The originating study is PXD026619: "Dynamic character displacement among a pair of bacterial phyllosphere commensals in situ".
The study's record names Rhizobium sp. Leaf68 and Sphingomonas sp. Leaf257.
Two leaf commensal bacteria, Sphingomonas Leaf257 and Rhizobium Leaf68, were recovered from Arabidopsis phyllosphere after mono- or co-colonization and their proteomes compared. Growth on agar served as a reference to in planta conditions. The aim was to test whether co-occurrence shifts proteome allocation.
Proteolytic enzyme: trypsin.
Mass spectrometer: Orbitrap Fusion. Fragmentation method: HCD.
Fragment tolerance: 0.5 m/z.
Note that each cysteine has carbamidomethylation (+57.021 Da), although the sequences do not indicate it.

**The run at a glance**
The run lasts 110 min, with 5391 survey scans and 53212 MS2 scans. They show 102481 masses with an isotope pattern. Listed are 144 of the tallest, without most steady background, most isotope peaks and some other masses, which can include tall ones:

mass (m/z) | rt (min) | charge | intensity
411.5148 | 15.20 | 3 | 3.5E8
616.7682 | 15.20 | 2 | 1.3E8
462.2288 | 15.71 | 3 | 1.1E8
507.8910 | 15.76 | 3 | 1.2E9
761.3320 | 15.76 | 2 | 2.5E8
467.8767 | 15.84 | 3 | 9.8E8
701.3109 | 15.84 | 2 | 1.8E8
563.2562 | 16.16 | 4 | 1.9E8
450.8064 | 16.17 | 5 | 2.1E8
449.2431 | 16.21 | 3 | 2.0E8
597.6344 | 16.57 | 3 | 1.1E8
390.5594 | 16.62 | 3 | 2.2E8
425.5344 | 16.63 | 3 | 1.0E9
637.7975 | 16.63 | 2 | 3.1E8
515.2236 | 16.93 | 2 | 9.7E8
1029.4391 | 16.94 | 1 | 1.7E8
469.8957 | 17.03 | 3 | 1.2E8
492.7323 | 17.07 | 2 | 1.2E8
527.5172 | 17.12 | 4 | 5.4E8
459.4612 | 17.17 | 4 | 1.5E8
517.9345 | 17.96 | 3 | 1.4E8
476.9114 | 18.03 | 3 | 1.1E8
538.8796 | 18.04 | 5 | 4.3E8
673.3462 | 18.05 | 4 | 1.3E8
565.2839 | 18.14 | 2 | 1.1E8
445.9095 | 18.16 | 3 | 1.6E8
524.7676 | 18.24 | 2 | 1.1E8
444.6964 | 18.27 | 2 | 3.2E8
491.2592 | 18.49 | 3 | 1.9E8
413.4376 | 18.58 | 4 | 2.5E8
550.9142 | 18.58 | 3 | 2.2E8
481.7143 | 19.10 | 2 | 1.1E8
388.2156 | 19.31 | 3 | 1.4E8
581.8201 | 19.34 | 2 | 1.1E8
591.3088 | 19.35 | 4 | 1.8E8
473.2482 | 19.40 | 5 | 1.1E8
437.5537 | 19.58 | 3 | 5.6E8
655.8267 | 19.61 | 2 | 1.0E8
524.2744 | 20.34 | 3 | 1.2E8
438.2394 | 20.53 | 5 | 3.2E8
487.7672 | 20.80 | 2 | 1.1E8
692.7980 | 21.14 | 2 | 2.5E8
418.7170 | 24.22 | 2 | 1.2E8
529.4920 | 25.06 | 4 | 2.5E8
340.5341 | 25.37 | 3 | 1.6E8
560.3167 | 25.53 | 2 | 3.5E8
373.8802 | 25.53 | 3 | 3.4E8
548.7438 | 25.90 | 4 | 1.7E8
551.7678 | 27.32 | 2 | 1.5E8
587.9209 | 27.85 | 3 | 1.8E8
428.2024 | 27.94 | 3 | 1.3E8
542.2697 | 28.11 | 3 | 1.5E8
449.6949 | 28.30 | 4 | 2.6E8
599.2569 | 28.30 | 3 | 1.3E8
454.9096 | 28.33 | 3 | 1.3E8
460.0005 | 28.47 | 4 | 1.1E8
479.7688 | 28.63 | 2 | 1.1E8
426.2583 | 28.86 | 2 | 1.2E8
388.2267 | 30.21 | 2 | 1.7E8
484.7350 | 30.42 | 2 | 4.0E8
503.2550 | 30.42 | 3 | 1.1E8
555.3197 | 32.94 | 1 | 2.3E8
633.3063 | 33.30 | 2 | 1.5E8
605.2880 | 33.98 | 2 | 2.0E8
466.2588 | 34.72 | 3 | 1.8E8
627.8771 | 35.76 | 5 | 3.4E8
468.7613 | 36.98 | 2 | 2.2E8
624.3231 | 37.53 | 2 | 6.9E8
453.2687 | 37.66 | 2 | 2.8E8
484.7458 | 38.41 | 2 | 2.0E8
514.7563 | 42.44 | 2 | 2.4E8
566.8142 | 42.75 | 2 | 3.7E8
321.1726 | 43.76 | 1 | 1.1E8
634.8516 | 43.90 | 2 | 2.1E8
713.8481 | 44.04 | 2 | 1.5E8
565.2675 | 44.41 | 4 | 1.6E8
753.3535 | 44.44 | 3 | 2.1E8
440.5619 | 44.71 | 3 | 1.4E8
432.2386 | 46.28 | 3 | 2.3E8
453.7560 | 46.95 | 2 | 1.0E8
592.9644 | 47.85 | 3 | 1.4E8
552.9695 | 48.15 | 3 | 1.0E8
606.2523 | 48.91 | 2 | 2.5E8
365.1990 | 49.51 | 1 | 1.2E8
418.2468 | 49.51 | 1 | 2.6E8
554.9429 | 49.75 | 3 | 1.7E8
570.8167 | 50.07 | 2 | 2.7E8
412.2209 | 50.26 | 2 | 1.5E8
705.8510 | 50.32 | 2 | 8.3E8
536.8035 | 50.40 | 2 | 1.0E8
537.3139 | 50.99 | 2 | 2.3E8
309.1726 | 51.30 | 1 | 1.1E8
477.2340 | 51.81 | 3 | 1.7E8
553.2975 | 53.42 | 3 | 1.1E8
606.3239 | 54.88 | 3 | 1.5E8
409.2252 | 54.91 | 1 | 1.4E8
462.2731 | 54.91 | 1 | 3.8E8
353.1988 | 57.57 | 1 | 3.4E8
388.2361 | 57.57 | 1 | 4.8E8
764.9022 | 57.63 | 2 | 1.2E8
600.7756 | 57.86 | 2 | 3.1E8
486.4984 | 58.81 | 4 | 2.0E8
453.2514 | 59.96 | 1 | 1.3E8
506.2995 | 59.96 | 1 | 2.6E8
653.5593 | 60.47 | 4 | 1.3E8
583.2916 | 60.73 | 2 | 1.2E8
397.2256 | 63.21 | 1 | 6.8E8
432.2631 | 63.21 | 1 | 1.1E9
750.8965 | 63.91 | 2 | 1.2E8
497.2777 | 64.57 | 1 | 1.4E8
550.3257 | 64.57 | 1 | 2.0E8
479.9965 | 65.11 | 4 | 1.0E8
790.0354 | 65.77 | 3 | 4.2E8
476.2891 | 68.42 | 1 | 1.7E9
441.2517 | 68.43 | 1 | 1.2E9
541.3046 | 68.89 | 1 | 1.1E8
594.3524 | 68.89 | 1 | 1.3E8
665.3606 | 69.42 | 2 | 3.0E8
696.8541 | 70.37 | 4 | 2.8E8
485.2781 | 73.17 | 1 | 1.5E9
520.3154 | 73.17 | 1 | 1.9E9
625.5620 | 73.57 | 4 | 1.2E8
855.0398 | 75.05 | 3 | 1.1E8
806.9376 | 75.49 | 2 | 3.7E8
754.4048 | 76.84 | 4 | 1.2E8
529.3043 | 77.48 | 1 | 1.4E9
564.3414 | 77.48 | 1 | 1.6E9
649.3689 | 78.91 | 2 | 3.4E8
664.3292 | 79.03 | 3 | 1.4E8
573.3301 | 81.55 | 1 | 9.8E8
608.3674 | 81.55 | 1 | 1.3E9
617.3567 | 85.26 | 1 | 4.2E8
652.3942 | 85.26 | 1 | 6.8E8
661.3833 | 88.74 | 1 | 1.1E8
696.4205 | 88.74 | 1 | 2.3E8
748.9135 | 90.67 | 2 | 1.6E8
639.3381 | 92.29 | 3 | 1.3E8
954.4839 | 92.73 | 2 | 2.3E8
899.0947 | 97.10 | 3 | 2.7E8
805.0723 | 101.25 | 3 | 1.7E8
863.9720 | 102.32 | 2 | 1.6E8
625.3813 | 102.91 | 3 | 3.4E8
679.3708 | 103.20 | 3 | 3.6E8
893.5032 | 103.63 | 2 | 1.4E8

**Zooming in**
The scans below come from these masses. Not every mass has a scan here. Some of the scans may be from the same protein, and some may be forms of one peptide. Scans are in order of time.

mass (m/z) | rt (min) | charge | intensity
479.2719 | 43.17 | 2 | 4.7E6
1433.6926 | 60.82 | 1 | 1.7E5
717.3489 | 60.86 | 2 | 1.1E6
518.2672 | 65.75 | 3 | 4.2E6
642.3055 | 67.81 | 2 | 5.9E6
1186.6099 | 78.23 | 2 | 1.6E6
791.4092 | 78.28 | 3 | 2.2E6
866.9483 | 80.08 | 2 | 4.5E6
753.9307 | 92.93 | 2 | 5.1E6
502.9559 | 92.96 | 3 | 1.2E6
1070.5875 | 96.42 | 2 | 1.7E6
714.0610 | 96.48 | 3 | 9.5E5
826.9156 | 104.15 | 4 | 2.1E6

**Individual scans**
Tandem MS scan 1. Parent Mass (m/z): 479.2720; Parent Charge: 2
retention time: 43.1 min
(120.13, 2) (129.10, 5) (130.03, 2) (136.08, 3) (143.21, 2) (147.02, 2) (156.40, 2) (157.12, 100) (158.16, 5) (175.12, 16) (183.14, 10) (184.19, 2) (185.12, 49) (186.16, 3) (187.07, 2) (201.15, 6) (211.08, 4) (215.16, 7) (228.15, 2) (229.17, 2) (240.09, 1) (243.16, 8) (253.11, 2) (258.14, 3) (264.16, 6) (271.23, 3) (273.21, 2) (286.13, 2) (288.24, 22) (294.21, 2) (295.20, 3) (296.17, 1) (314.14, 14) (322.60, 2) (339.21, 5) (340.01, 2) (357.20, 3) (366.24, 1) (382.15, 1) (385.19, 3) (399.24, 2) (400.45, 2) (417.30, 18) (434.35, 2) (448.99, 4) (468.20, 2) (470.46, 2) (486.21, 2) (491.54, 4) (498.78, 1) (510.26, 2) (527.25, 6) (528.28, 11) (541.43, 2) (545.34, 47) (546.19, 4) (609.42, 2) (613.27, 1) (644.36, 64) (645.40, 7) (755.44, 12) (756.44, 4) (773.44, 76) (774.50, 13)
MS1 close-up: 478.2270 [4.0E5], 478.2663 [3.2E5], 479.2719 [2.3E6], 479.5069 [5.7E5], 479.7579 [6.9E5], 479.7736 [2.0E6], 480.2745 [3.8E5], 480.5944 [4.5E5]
Potential peptides:
1. ALEVQEIR (prob. 50%)
2. ALEVQELR (prob. 50%)
Leucine and isoleucine cannot be told apart here.
Annotation (top candidate): 157.12: a2 or y1-H2O, 175.12: y1, 185.12: b2, 271.23: y2-NH3, 273.21: y4^2+, 288.24: y2, 314.14: b3, 417.30: y3, 527.25: y4-H2O, 528.28: y4-NH3, 545.34: y4, 546.19: y4 isotope, 644.36: y5, 645.40: y5 isotope, 755.44: y6-H2O or a7, 773.44: y6, 774.50: y6 isotope

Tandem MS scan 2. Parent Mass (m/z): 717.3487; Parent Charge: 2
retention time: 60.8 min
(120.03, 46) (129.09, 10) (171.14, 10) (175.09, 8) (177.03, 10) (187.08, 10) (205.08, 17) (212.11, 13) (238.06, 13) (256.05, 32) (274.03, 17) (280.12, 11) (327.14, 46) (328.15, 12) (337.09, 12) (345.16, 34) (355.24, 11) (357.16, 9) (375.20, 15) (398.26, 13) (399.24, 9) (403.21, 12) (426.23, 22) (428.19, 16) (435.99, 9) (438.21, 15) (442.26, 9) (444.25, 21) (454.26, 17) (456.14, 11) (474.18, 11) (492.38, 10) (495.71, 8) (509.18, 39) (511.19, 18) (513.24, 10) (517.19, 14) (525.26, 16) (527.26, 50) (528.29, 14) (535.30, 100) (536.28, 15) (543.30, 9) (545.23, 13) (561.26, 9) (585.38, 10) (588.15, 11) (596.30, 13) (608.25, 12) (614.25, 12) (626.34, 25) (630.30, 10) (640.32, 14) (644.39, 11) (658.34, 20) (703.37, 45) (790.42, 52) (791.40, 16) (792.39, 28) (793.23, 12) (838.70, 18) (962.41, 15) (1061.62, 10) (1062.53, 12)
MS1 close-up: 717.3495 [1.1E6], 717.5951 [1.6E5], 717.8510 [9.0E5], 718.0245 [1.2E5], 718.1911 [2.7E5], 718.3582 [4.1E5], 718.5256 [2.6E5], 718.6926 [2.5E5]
Potential peptides:
1. DGTAVTVSPAPTGFGG (prob. 99%)
Annotation: 120.03: Imm-F, 256.05: b3-H2O, 274.03: b3, 280.12: y3, 327.14: b4-H2O, 337.09: y4, 345.16: b4, 426.23: b5-H2O, 438.21: y5, 444.25: b5, 517.19: a6 or y6-H2O, 527.26: b6-H2O, 528.29: b6-H2O isotope, 535.30: y6, 536.28: y6 isotope, 545.23: b6, 626.34: b7-H2O, 644.39: b7, 703.37: y8, 790.42: y9, 791.40: y9 isotope

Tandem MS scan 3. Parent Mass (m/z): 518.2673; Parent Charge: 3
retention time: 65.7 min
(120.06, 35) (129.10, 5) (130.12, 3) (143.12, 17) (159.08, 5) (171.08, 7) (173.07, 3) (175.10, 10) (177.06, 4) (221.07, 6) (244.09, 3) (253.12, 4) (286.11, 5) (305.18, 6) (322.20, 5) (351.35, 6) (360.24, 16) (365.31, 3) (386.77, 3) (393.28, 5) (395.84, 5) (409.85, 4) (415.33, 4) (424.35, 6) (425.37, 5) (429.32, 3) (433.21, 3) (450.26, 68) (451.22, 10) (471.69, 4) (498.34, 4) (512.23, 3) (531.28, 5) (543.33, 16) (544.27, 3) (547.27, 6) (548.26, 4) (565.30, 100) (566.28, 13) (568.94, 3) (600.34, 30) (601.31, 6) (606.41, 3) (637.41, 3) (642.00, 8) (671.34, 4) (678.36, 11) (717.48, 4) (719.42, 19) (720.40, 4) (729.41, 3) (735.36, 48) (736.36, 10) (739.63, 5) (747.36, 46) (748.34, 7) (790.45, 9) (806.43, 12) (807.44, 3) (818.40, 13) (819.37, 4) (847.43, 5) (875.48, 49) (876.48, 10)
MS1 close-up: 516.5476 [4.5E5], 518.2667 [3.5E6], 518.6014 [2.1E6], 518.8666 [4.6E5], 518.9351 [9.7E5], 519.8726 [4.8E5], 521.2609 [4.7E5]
Potential peptides:
1. LRASDGFAGIDGAFR (prob. 99%)
Annotation: 120.06: Imm-F, 175.10: y1, 305.18: y2-NH3, 322.20: y2, 393.28: y3, 409.85: b8^2+, 433.21: y4-NH3, 450.26: y4, 451.22: y4 isotope, 543.33: b5, 544.27: b5 isotope, 547.27: y5-H2O, 565.30: y5, 566.28: y5 isotope, 600.34: b6, 601.31: b6 isotope, 678.36: y6, 719.42: a7, 729.41: b7-H2O, 735.36: y7, 736.36: y7 isotope, 747.36: b7, 748.34: b7 isotope, 790.45: a8, 806.43: y8, 807.44: y8 isotope, 818.40: b8, 819.37: b8 isotope, 875.48: b9, 876.48: b9 isotope

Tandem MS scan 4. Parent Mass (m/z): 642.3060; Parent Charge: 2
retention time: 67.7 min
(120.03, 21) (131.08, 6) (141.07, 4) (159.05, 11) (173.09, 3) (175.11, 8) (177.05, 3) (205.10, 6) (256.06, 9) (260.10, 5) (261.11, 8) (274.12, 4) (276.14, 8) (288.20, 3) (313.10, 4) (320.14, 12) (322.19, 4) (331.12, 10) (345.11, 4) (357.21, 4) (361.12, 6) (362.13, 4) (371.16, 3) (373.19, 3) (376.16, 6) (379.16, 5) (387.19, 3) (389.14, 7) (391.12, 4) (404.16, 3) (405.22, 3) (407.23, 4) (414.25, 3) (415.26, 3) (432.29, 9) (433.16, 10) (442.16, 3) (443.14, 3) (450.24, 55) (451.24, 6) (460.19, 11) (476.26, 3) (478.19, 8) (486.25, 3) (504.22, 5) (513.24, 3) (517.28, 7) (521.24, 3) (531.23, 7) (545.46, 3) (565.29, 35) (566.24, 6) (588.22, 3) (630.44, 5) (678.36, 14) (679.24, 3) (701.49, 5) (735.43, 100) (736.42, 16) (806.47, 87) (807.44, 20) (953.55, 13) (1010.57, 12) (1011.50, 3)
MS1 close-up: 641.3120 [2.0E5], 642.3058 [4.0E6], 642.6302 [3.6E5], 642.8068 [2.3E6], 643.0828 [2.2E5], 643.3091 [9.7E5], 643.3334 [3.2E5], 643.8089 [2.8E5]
Against scan 3, the neutral mass is about 269.18 Da lighter. The peaks in common include that scan's y1, y2, y4, y5, y6, y7 and y8. Shifted by that mass: that scan's b5 to 274.12 (b3 here), b6 to 331.12 (b4 here), b7 to 478.19 (b5 here).
Potential peptides:
1. ASDGFAGIDGAFR (prob. 99%)
Annotation: 120.03: Imm-F, 131.08: a2, 141.07: b2-H2O, 159.05: b2, 175.11: y1, 256.06: b3-H2O, 274.12: b3, 313.10: b4-H2O, 322.19: y2, 331.12: b4, 376.16: y3-NH3, 432.29: y4-H2O, 433.16: y4-NH3, 450.24: y4, 451.24: y4 isotope, 460.19: b5-H2O, 478.19: b5, 521.24: a6, 531.23: b6-H2O, 565.29: y5, 566.24: y5 isotope, 588.22: b7-H2O, 678.36: y6, 679.24: y6 isotope, 735.43: y7, 736.42: y7 isotope, 806.47: y8, 807.44: y8 isotope, 953.55: y9, 1010.57: y10, 1011.50: y10 isotope

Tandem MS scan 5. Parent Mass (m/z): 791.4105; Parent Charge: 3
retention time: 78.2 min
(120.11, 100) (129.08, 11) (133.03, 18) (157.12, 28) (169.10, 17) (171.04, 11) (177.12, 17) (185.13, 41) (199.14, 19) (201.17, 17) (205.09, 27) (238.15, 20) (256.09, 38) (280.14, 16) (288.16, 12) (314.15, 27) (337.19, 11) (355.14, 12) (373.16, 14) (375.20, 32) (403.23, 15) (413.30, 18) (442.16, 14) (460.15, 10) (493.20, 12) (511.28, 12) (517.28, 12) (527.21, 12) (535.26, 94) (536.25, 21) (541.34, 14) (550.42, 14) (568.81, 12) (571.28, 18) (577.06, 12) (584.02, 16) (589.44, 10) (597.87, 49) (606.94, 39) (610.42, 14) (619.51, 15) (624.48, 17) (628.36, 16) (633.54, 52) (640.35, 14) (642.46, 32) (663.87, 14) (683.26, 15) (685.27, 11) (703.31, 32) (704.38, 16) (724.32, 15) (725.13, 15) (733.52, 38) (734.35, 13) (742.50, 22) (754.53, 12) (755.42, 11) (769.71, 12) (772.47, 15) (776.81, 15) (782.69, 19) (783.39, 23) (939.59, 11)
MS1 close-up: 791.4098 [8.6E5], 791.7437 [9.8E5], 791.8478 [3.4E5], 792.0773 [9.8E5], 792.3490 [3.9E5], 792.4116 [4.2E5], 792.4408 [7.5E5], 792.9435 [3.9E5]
Potential peptides:
1. ALEVQEIRDGTAVTVSPAPTGFGG (prob. 50%)
2. ALEVQELRDGTAVTVSPAPTGFGG (prob. 50%)
Leucine and isoleucine cannot be told apart here.
Annotation (top candidate): 120.11: Imm-F, 133.03: y2, 157.12: a2, 185.13: b2, 280.14: y3, 314.15: b3, 337.19: y4, 413.30: b4, 535.26: y6, 536.25: y6 isotope, 541.34: b5, 606.94: b11^2+, 633.54: b12-H2O^2+, 642.46: b12^2+, 685.27: y8-H2O, 703.31: y8, 704.38: y8 isotope, 733.52: b14-H2O^2+, 742.50: b14^2+, 783.39: b7, 939.59: b8

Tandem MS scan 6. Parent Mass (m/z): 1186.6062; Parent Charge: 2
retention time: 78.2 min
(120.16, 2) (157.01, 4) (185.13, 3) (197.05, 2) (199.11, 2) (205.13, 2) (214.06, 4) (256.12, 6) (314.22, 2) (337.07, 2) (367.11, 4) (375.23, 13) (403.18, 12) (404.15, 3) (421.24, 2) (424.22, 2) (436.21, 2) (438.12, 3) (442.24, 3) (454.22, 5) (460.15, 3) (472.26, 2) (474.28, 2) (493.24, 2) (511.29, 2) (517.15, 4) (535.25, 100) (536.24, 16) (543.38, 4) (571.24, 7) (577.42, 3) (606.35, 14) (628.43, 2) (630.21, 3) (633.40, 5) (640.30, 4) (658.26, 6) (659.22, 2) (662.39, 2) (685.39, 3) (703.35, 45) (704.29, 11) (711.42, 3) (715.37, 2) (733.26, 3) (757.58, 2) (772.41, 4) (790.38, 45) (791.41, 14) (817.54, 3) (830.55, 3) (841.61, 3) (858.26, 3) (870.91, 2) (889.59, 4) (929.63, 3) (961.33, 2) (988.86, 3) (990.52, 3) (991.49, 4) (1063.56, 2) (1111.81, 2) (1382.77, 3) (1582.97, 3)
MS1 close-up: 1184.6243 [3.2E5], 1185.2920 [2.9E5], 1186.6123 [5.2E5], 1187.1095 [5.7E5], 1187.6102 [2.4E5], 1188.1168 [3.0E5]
Potential peptides:
1. ALEVQEIRDGTAVTVSPAPTGFGG (prob. 45%)
2. ALEVQELRDGTAVTVSPAPTGFGG (prob. 45%)
Leucine and isoleucine cannot be told apart here.
Annotation (top candidate): 120.16: Imm-F, 185.13: b2, 314.22: b3, 337.07: y4, 438.12: y5, 535.25: y6, 536.24: y6 isotope, 606.35: y7, 685.39: y8-H2O, 703.35: y8, 704.29: y8 isotope, 772.41: y9-H2O, 790.38: y9, 791.41: y9 isotope, 889.59: y10, 990.52: y11, 1382.77: b13, 1582.97: b15

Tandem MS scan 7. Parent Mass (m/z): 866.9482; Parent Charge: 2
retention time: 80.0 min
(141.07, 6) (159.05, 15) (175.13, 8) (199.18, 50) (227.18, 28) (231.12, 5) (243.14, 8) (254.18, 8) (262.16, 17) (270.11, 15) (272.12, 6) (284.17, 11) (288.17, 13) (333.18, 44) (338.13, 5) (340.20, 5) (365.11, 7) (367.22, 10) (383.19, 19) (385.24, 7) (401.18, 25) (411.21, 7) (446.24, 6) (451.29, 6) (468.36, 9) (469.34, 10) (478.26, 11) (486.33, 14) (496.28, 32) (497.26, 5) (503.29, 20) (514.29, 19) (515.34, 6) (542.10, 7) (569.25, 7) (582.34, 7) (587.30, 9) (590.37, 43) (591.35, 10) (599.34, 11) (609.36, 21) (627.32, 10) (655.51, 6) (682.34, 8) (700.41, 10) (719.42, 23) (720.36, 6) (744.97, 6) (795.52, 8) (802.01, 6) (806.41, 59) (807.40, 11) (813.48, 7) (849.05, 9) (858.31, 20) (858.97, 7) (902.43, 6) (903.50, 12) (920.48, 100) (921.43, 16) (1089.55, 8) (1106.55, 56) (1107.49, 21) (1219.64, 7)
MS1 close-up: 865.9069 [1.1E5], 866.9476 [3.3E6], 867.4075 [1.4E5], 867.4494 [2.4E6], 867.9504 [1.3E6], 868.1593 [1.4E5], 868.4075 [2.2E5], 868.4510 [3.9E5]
Potential peptides:
1. LLGTELWNSESGIASR (prob. 99%)
Annotation: 159.05: Imm-W, 175.13: y1, 199.18: a2, 227.18: b2, 262.16: y2, 284.17: b3, 333.18: y3, 367.22: b4-H2O, 385.24: b4, 446.24: y4, 486.33: a5, 496.28: b5-H2O, 503.29: y5, 514.29: b5, 515.34: b5 isotope, 590.37: y6, 591.35: y6 isotope, 599.34: a6, 609.36: b6-H2O, 627.32: b6, 719.42: y7, 720.36: y7 isotope, 744.97: y14-H2O^2+, 795.52: b7-H2O, 806.41: y8, 807.40: y8 isotope, 813.48: b7, 902.43: y9-H2O, 903.50: y9-NH3, 920.48: y9, 921.43: y9 isotope, 1089.55: y10-NH3, 1106.55: y10, 1107.49: y10 isotope, 1219.64: y11

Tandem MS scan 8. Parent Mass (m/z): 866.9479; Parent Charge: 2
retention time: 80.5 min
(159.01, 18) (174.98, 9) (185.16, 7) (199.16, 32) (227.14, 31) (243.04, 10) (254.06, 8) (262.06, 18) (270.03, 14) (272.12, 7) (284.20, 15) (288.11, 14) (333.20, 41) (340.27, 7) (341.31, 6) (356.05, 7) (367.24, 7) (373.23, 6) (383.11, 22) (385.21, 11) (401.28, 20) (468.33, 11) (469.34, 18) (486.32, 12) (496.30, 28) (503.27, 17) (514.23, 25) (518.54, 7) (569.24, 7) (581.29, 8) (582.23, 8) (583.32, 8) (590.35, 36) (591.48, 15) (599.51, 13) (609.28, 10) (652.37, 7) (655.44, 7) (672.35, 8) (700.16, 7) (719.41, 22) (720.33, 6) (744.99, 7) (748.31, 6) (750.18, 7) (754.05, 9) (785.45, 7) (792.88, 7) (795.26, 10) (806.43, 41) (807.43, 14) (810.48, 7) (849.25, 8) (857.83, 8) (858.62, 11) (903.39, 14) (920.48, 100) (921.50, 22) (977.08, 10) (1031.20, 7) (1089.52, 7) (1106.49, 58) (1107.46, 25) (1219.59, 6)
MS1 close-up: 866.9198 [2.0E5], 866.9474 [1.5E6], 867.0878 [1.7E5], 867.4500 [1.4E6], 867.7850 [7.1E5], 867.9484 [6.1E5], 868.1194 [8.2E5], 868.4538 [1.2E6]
Same precursor as scan 7 and at about the same time. Recurring here: that scan's y3, y5, y6, y7, y8, y9, y10 and y11.
Potential peptides:
1. LLGTELWNSESGIASR (prob. 99%)
Annotation: 159.01: Imm-W, 174.98: y1, 199.16: a2, 227.14: b2, 262.06: y2, 284.20: b3, 333.20: y3, 367.24: b4-H2O, 385.21: b4, 486.32: a5 or y5-NH3, 496.30: b5-H2O, 503.27: y5, 514.23: b5, 590.35: y6, 591.48: y6 isotope, 609.28: b6-H2O, 719.41: y7, 720.33: y7 isotope, 744.99: y14-H2O^2+, 754.05: y14^2+, 785.45: a7, 806.43: y8, 807.43: y8 isotope, 810.48: y15^2+, 903.39: y9-NH3, 920.48: y9, 921.50: y9 isotope, 1089.52: y10-NH3, 1106.49: y10, 1107.46: y10 isotope, 1219.59: y11

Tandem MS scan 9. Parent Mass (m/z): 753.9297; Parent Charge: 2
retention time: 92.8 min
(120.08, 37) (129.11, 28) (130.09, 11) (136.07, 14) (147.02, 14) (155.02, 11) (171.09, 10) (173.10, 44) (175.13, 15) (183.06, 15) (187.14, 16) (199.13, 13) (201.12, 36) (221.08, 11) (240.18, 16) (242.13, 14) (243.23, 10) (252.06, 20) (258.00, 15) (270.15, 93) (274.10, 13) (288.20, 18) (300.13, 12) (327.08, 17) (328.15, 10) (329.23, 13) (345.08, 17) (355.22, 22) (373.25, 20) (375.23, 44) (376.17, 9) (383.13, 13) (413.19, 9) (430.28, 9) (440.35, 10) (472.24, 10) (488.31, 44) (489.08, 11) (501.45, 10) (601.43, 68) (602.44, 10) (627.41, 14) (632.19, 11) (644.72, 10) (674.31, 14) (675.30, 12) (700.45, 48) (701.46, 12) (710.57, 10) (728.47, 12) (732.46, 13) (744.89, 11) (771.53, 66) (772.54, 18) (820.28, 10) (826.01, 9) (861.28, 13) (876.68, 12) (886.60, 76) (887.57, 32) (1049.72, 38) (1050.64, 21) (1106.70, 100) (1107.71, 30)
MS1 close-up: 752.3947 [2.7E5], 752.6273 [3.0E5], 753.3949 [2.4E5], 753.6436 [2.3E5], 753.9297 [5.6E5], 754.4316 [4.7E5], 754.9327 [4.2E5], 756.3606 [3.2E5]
Potential peptides:
1. LSSLGYDAVLLTVR (prob. 99%)
Annotation: 136.07: Imm-Y, 173.10: a2, 175.13: y1, 183.06: b2-H2O, 201.12: b2, 270.15: b3-H2O, 274.10: y2, 288.20: b3, 373.25: a4, 375.23: y3, 376.17: y3 isotope, 430.28: a5, 440.35: b5-H2O, 488.31: y4, 601.43: y5, 602.44: y5 isotope, 700.45: y6, 701.46: y6 isotope, 744.89: precursor-H2O^2+, 771.53: y7, 772.54: y7 isotope, 886.60: y8, 887.57: y8 isotope, 1049.72: y9, 1050.64: y9 isotope, 1106.70: y10, 1107.71: y10 isotope

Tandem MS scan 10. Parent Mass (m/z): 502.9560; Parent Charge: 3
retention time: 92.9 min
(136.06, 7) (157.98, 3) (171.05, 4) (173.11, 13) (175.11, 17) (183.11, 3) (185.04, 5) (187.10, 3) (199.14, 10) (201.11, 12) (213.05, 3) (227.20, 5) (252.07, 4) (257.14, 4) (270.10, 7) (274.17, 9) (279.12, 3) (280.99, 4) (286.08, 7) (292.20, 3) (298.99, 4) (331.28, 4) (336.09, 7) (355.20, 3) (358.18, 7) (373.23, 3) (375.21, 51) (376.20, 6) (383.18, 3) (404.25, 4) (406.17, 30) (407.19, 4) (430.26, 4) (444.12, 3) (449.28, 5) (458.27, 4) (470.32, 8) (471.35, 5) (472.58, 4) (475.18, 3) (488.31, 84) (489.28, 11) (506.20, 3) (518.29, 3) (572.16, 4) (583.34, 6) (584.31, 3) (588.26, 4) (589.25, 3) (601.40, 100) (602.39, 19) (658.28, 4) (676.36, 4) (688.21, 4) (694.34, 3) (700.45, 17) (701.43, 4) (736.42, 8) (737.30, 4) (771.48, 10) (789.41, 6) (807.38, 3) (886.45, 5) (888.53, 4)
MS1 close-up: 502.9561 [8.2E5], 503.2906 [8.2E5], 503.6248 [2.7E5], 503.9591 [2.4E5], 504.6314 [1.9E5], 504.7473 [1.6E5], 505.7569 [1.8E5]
Same neutral mass as scan 9, in a different charge state and at about the same time. Shared peaks include scan 9's y1, y2, y3, y4, y5, y6, y7 and y8.
Potential peptides:
1. LSSLGYDAVLLTVR (prob. 99%)
Annotation: 136.06: Imm-Y, 173.11: a2, 175.11: y1, 183.11: b2-H2O, 201.11: b2, 257.14: y2-NH3, 270.10: b3-H2O, 274.17: y2, 358.18: y3-NH3, 375.21: y3, 376.20: y3 isotope, 383.18: b4-H2O, 458.27: b5, 470.32: y4-H2O, 488.31: y4, 489.28: y4 isotope, 583.34: y5-H2O, 601.40: y5, 602.39: y5 isotope, 700.45: y6, 701.43: y6 isotope, 736.42: b7, 737.30: b7 isotope, 771.48: y7, 789.41: b8-H2O, 807.38: b8, 886.45: y8

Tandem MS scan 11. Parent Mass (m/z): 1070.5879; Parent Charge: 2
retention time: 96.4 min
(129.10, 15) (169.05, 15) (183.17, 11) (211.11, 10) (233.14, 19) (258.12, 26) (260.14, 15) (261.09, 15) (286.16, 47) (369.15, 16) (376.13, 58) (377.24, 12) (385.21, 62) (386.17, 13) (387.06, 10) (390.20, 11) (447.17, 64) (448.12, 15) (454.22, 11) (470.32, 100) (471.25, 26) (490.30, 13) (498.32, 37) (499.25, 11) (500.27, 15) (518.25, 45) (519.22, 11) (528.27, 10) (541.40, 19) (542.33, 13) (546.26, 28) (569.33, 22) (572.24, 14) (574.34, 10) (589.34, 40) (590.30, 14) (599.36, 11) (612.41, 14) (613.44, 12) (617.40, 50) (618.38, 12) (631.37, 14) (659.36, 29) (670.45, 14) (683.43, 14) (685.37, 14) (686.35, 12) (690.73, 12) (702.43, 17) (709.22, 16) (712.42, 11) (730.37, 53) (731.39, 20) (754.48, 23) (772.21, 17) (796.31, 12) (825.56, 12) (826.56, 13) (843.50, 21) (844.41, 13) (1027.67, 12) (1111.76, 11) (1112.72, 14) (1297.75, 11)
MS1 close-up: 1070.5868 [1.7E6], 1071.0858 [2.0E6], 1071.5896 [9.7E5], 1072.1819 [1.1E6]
Potential peptides:
1. APYDAVLIADGGATAAAAAPIIK (prob. 50%)
2. APYDAVLIADGGATAAAAAPILK (prob. 50%)
Leucine and isoleucine cannot be told apart here.
Annotation (top candidate): 129.10: y1-H2O, 169.05: b2, 260.14: y2, 447.17: b4, 448.12: b4 isotope, 470.32: y4, 471.25: y4 isotope, 490.30: a5 or y11-H2O^2+, 500.27: b5-H2O, 518.25: b5, 519.22: b5 isotope, 541.40: y5, 589.34: a6, 599.36: b6-H2O, 612.41: y6, 617.40: b6, 618.38: b6 isotope, 683.43: y7, 702.43: a7, 712.42: b7-H2O, 730.37: b7, 731.39: b7 isotope, 754.48: y8, 825.56: y9, 843.50: b8, 844.41: b8 isotope, 1111.76: y13, 1297.75: y15

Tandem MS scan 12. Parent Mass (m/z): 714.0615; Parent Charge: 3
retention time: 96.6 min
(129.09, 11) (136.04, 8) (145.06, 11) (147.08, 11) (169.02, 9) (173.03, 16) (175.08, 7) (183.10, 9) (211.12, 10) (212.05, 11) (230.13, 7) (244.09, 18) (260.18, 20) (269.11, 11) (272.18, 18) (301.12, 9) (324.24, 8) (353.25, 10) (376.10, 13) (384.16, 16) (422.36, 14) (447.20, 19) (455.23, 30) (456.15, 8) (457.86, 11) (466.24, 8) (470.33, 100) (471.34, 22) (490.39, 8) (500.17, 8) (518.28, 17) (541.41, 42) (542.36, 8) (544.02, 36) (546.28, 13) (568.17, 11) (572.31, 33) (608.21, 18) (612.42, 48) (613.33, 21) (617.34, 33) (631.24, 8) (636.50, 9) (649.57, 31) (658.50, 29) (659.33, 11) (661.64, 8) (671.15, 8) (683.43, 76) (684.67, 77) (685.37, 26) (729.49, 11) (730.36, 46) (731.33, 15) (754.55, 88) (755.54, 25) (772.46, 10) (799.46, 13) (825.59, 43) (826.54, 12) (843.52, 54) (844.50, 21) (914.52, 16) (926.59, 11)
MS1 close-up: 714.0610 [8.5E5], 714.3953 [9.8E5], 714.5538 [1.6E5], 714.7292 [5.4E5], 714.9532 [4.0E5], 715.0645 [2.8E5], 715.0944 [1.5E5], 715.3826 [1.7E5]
Potential peptides:
1. APYDAVLIADGGATAAAAAPIIK (prob. 50%)
2. APYDAVLIADGGATAAAAAPILK (prob. 50%)
Leucine and isoleucine cannot be told apart here.
Annotation (top candidate): 129.09: y1-H2O, 136.04: Imm-Y, 147.08: y1, 169.02: b2, 260.18: y2, 447.20: b4, 470.33: y4, 471.34: y4 isotope, 500.17: b5-H2O, 518.28: b5, 541.41: y5, 542.36: y5 isotope, 544.02: b11^2+, 572.31: b12^2+, 612.42: y6, 613.33: y6 isotope, 617.34: b6, 649.57: y15^2+, 658.50: b14^2+, 683.43: y7, 729.49: b16^2+, 730.36: b7, 731.33: b7 isotope, 754.55: y8, 755.54: y8 isotope, 825.59: y9, 826.54: y9 isotope, 843.52: b8, 844.50: b8 isotope, 914.52: b9, 926.59: y10

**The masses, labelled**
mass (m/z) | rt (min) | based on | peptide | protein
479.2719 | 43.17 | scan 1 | ALEVQEIR (I or L uncertain) | Penicillin-binding protein activator (A0ABU5LU05)
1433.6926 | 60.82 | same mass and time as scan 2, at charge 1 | DGTAVTVSPAPTGFGG | Penicillin-binding protein activator (A0ABU5LU05)
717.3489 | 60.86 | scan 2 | DGTAVTVSPAPTGFGG | Penicillin-binding protein activator (A0ABU5LU05)
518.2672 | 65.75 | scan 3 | LRASDGFAGIDGAFR | Penicillin-binding protein activator (A0ABU5LU05)
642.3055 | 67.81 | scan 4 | ASDGFAGIDGAFR | Penicillin-binding protein activator (A0ABU5LU05)
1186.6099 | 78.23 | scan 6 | ALEVQEIRDGTAVTVSPAPTGFGG (I or L uncertain) | Penicillin-binding protein activator (A0ABU5LU05)
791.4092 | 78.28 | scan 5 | ALEVQEIRDGTAVTVSPAPTGFGG (I or L uncertain) | Penicillin-binding protein activator (A0ABU5LU05)
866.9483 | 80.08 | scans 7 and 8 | LLGTELWNSESGIASR | Penicillin-binding protein activator (A0ABU5LU05)
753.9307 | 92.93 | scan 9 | LSSLGYDAVLLTVR | Penicillin-binding protein activator (A0ABU5LU05)
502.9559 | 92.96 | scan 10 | LSSLGYDAVLLTVR | Penicillin-binding protein activator (A0ABU5LU05)
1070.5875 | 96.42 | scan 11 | APYDAVLIADGGATAAAAAPIIK (I or L uncertain) | Penicillin-binding protein activator (A0ABU5LU05)
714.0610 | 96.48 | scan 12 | APYDAVLIADGGATAAAAAPIIK (I or L uncertain) | Penicillin-binding protein activator (A0ABU5LU05)
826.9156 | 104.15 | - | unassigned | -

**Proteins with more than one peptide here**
- Scans 1, 2, 3, 4, 5, 6, 7, 8, 9, 10, 11 and 12: 8 peptides of Penicillin-binding protein activator (N4G62_15445, A0ABU5LU05, Sphingomonas sanguinis). These scans cover residues 230-252, 261-276, 310-323, 339-353 and 363-386 of its 386 residues.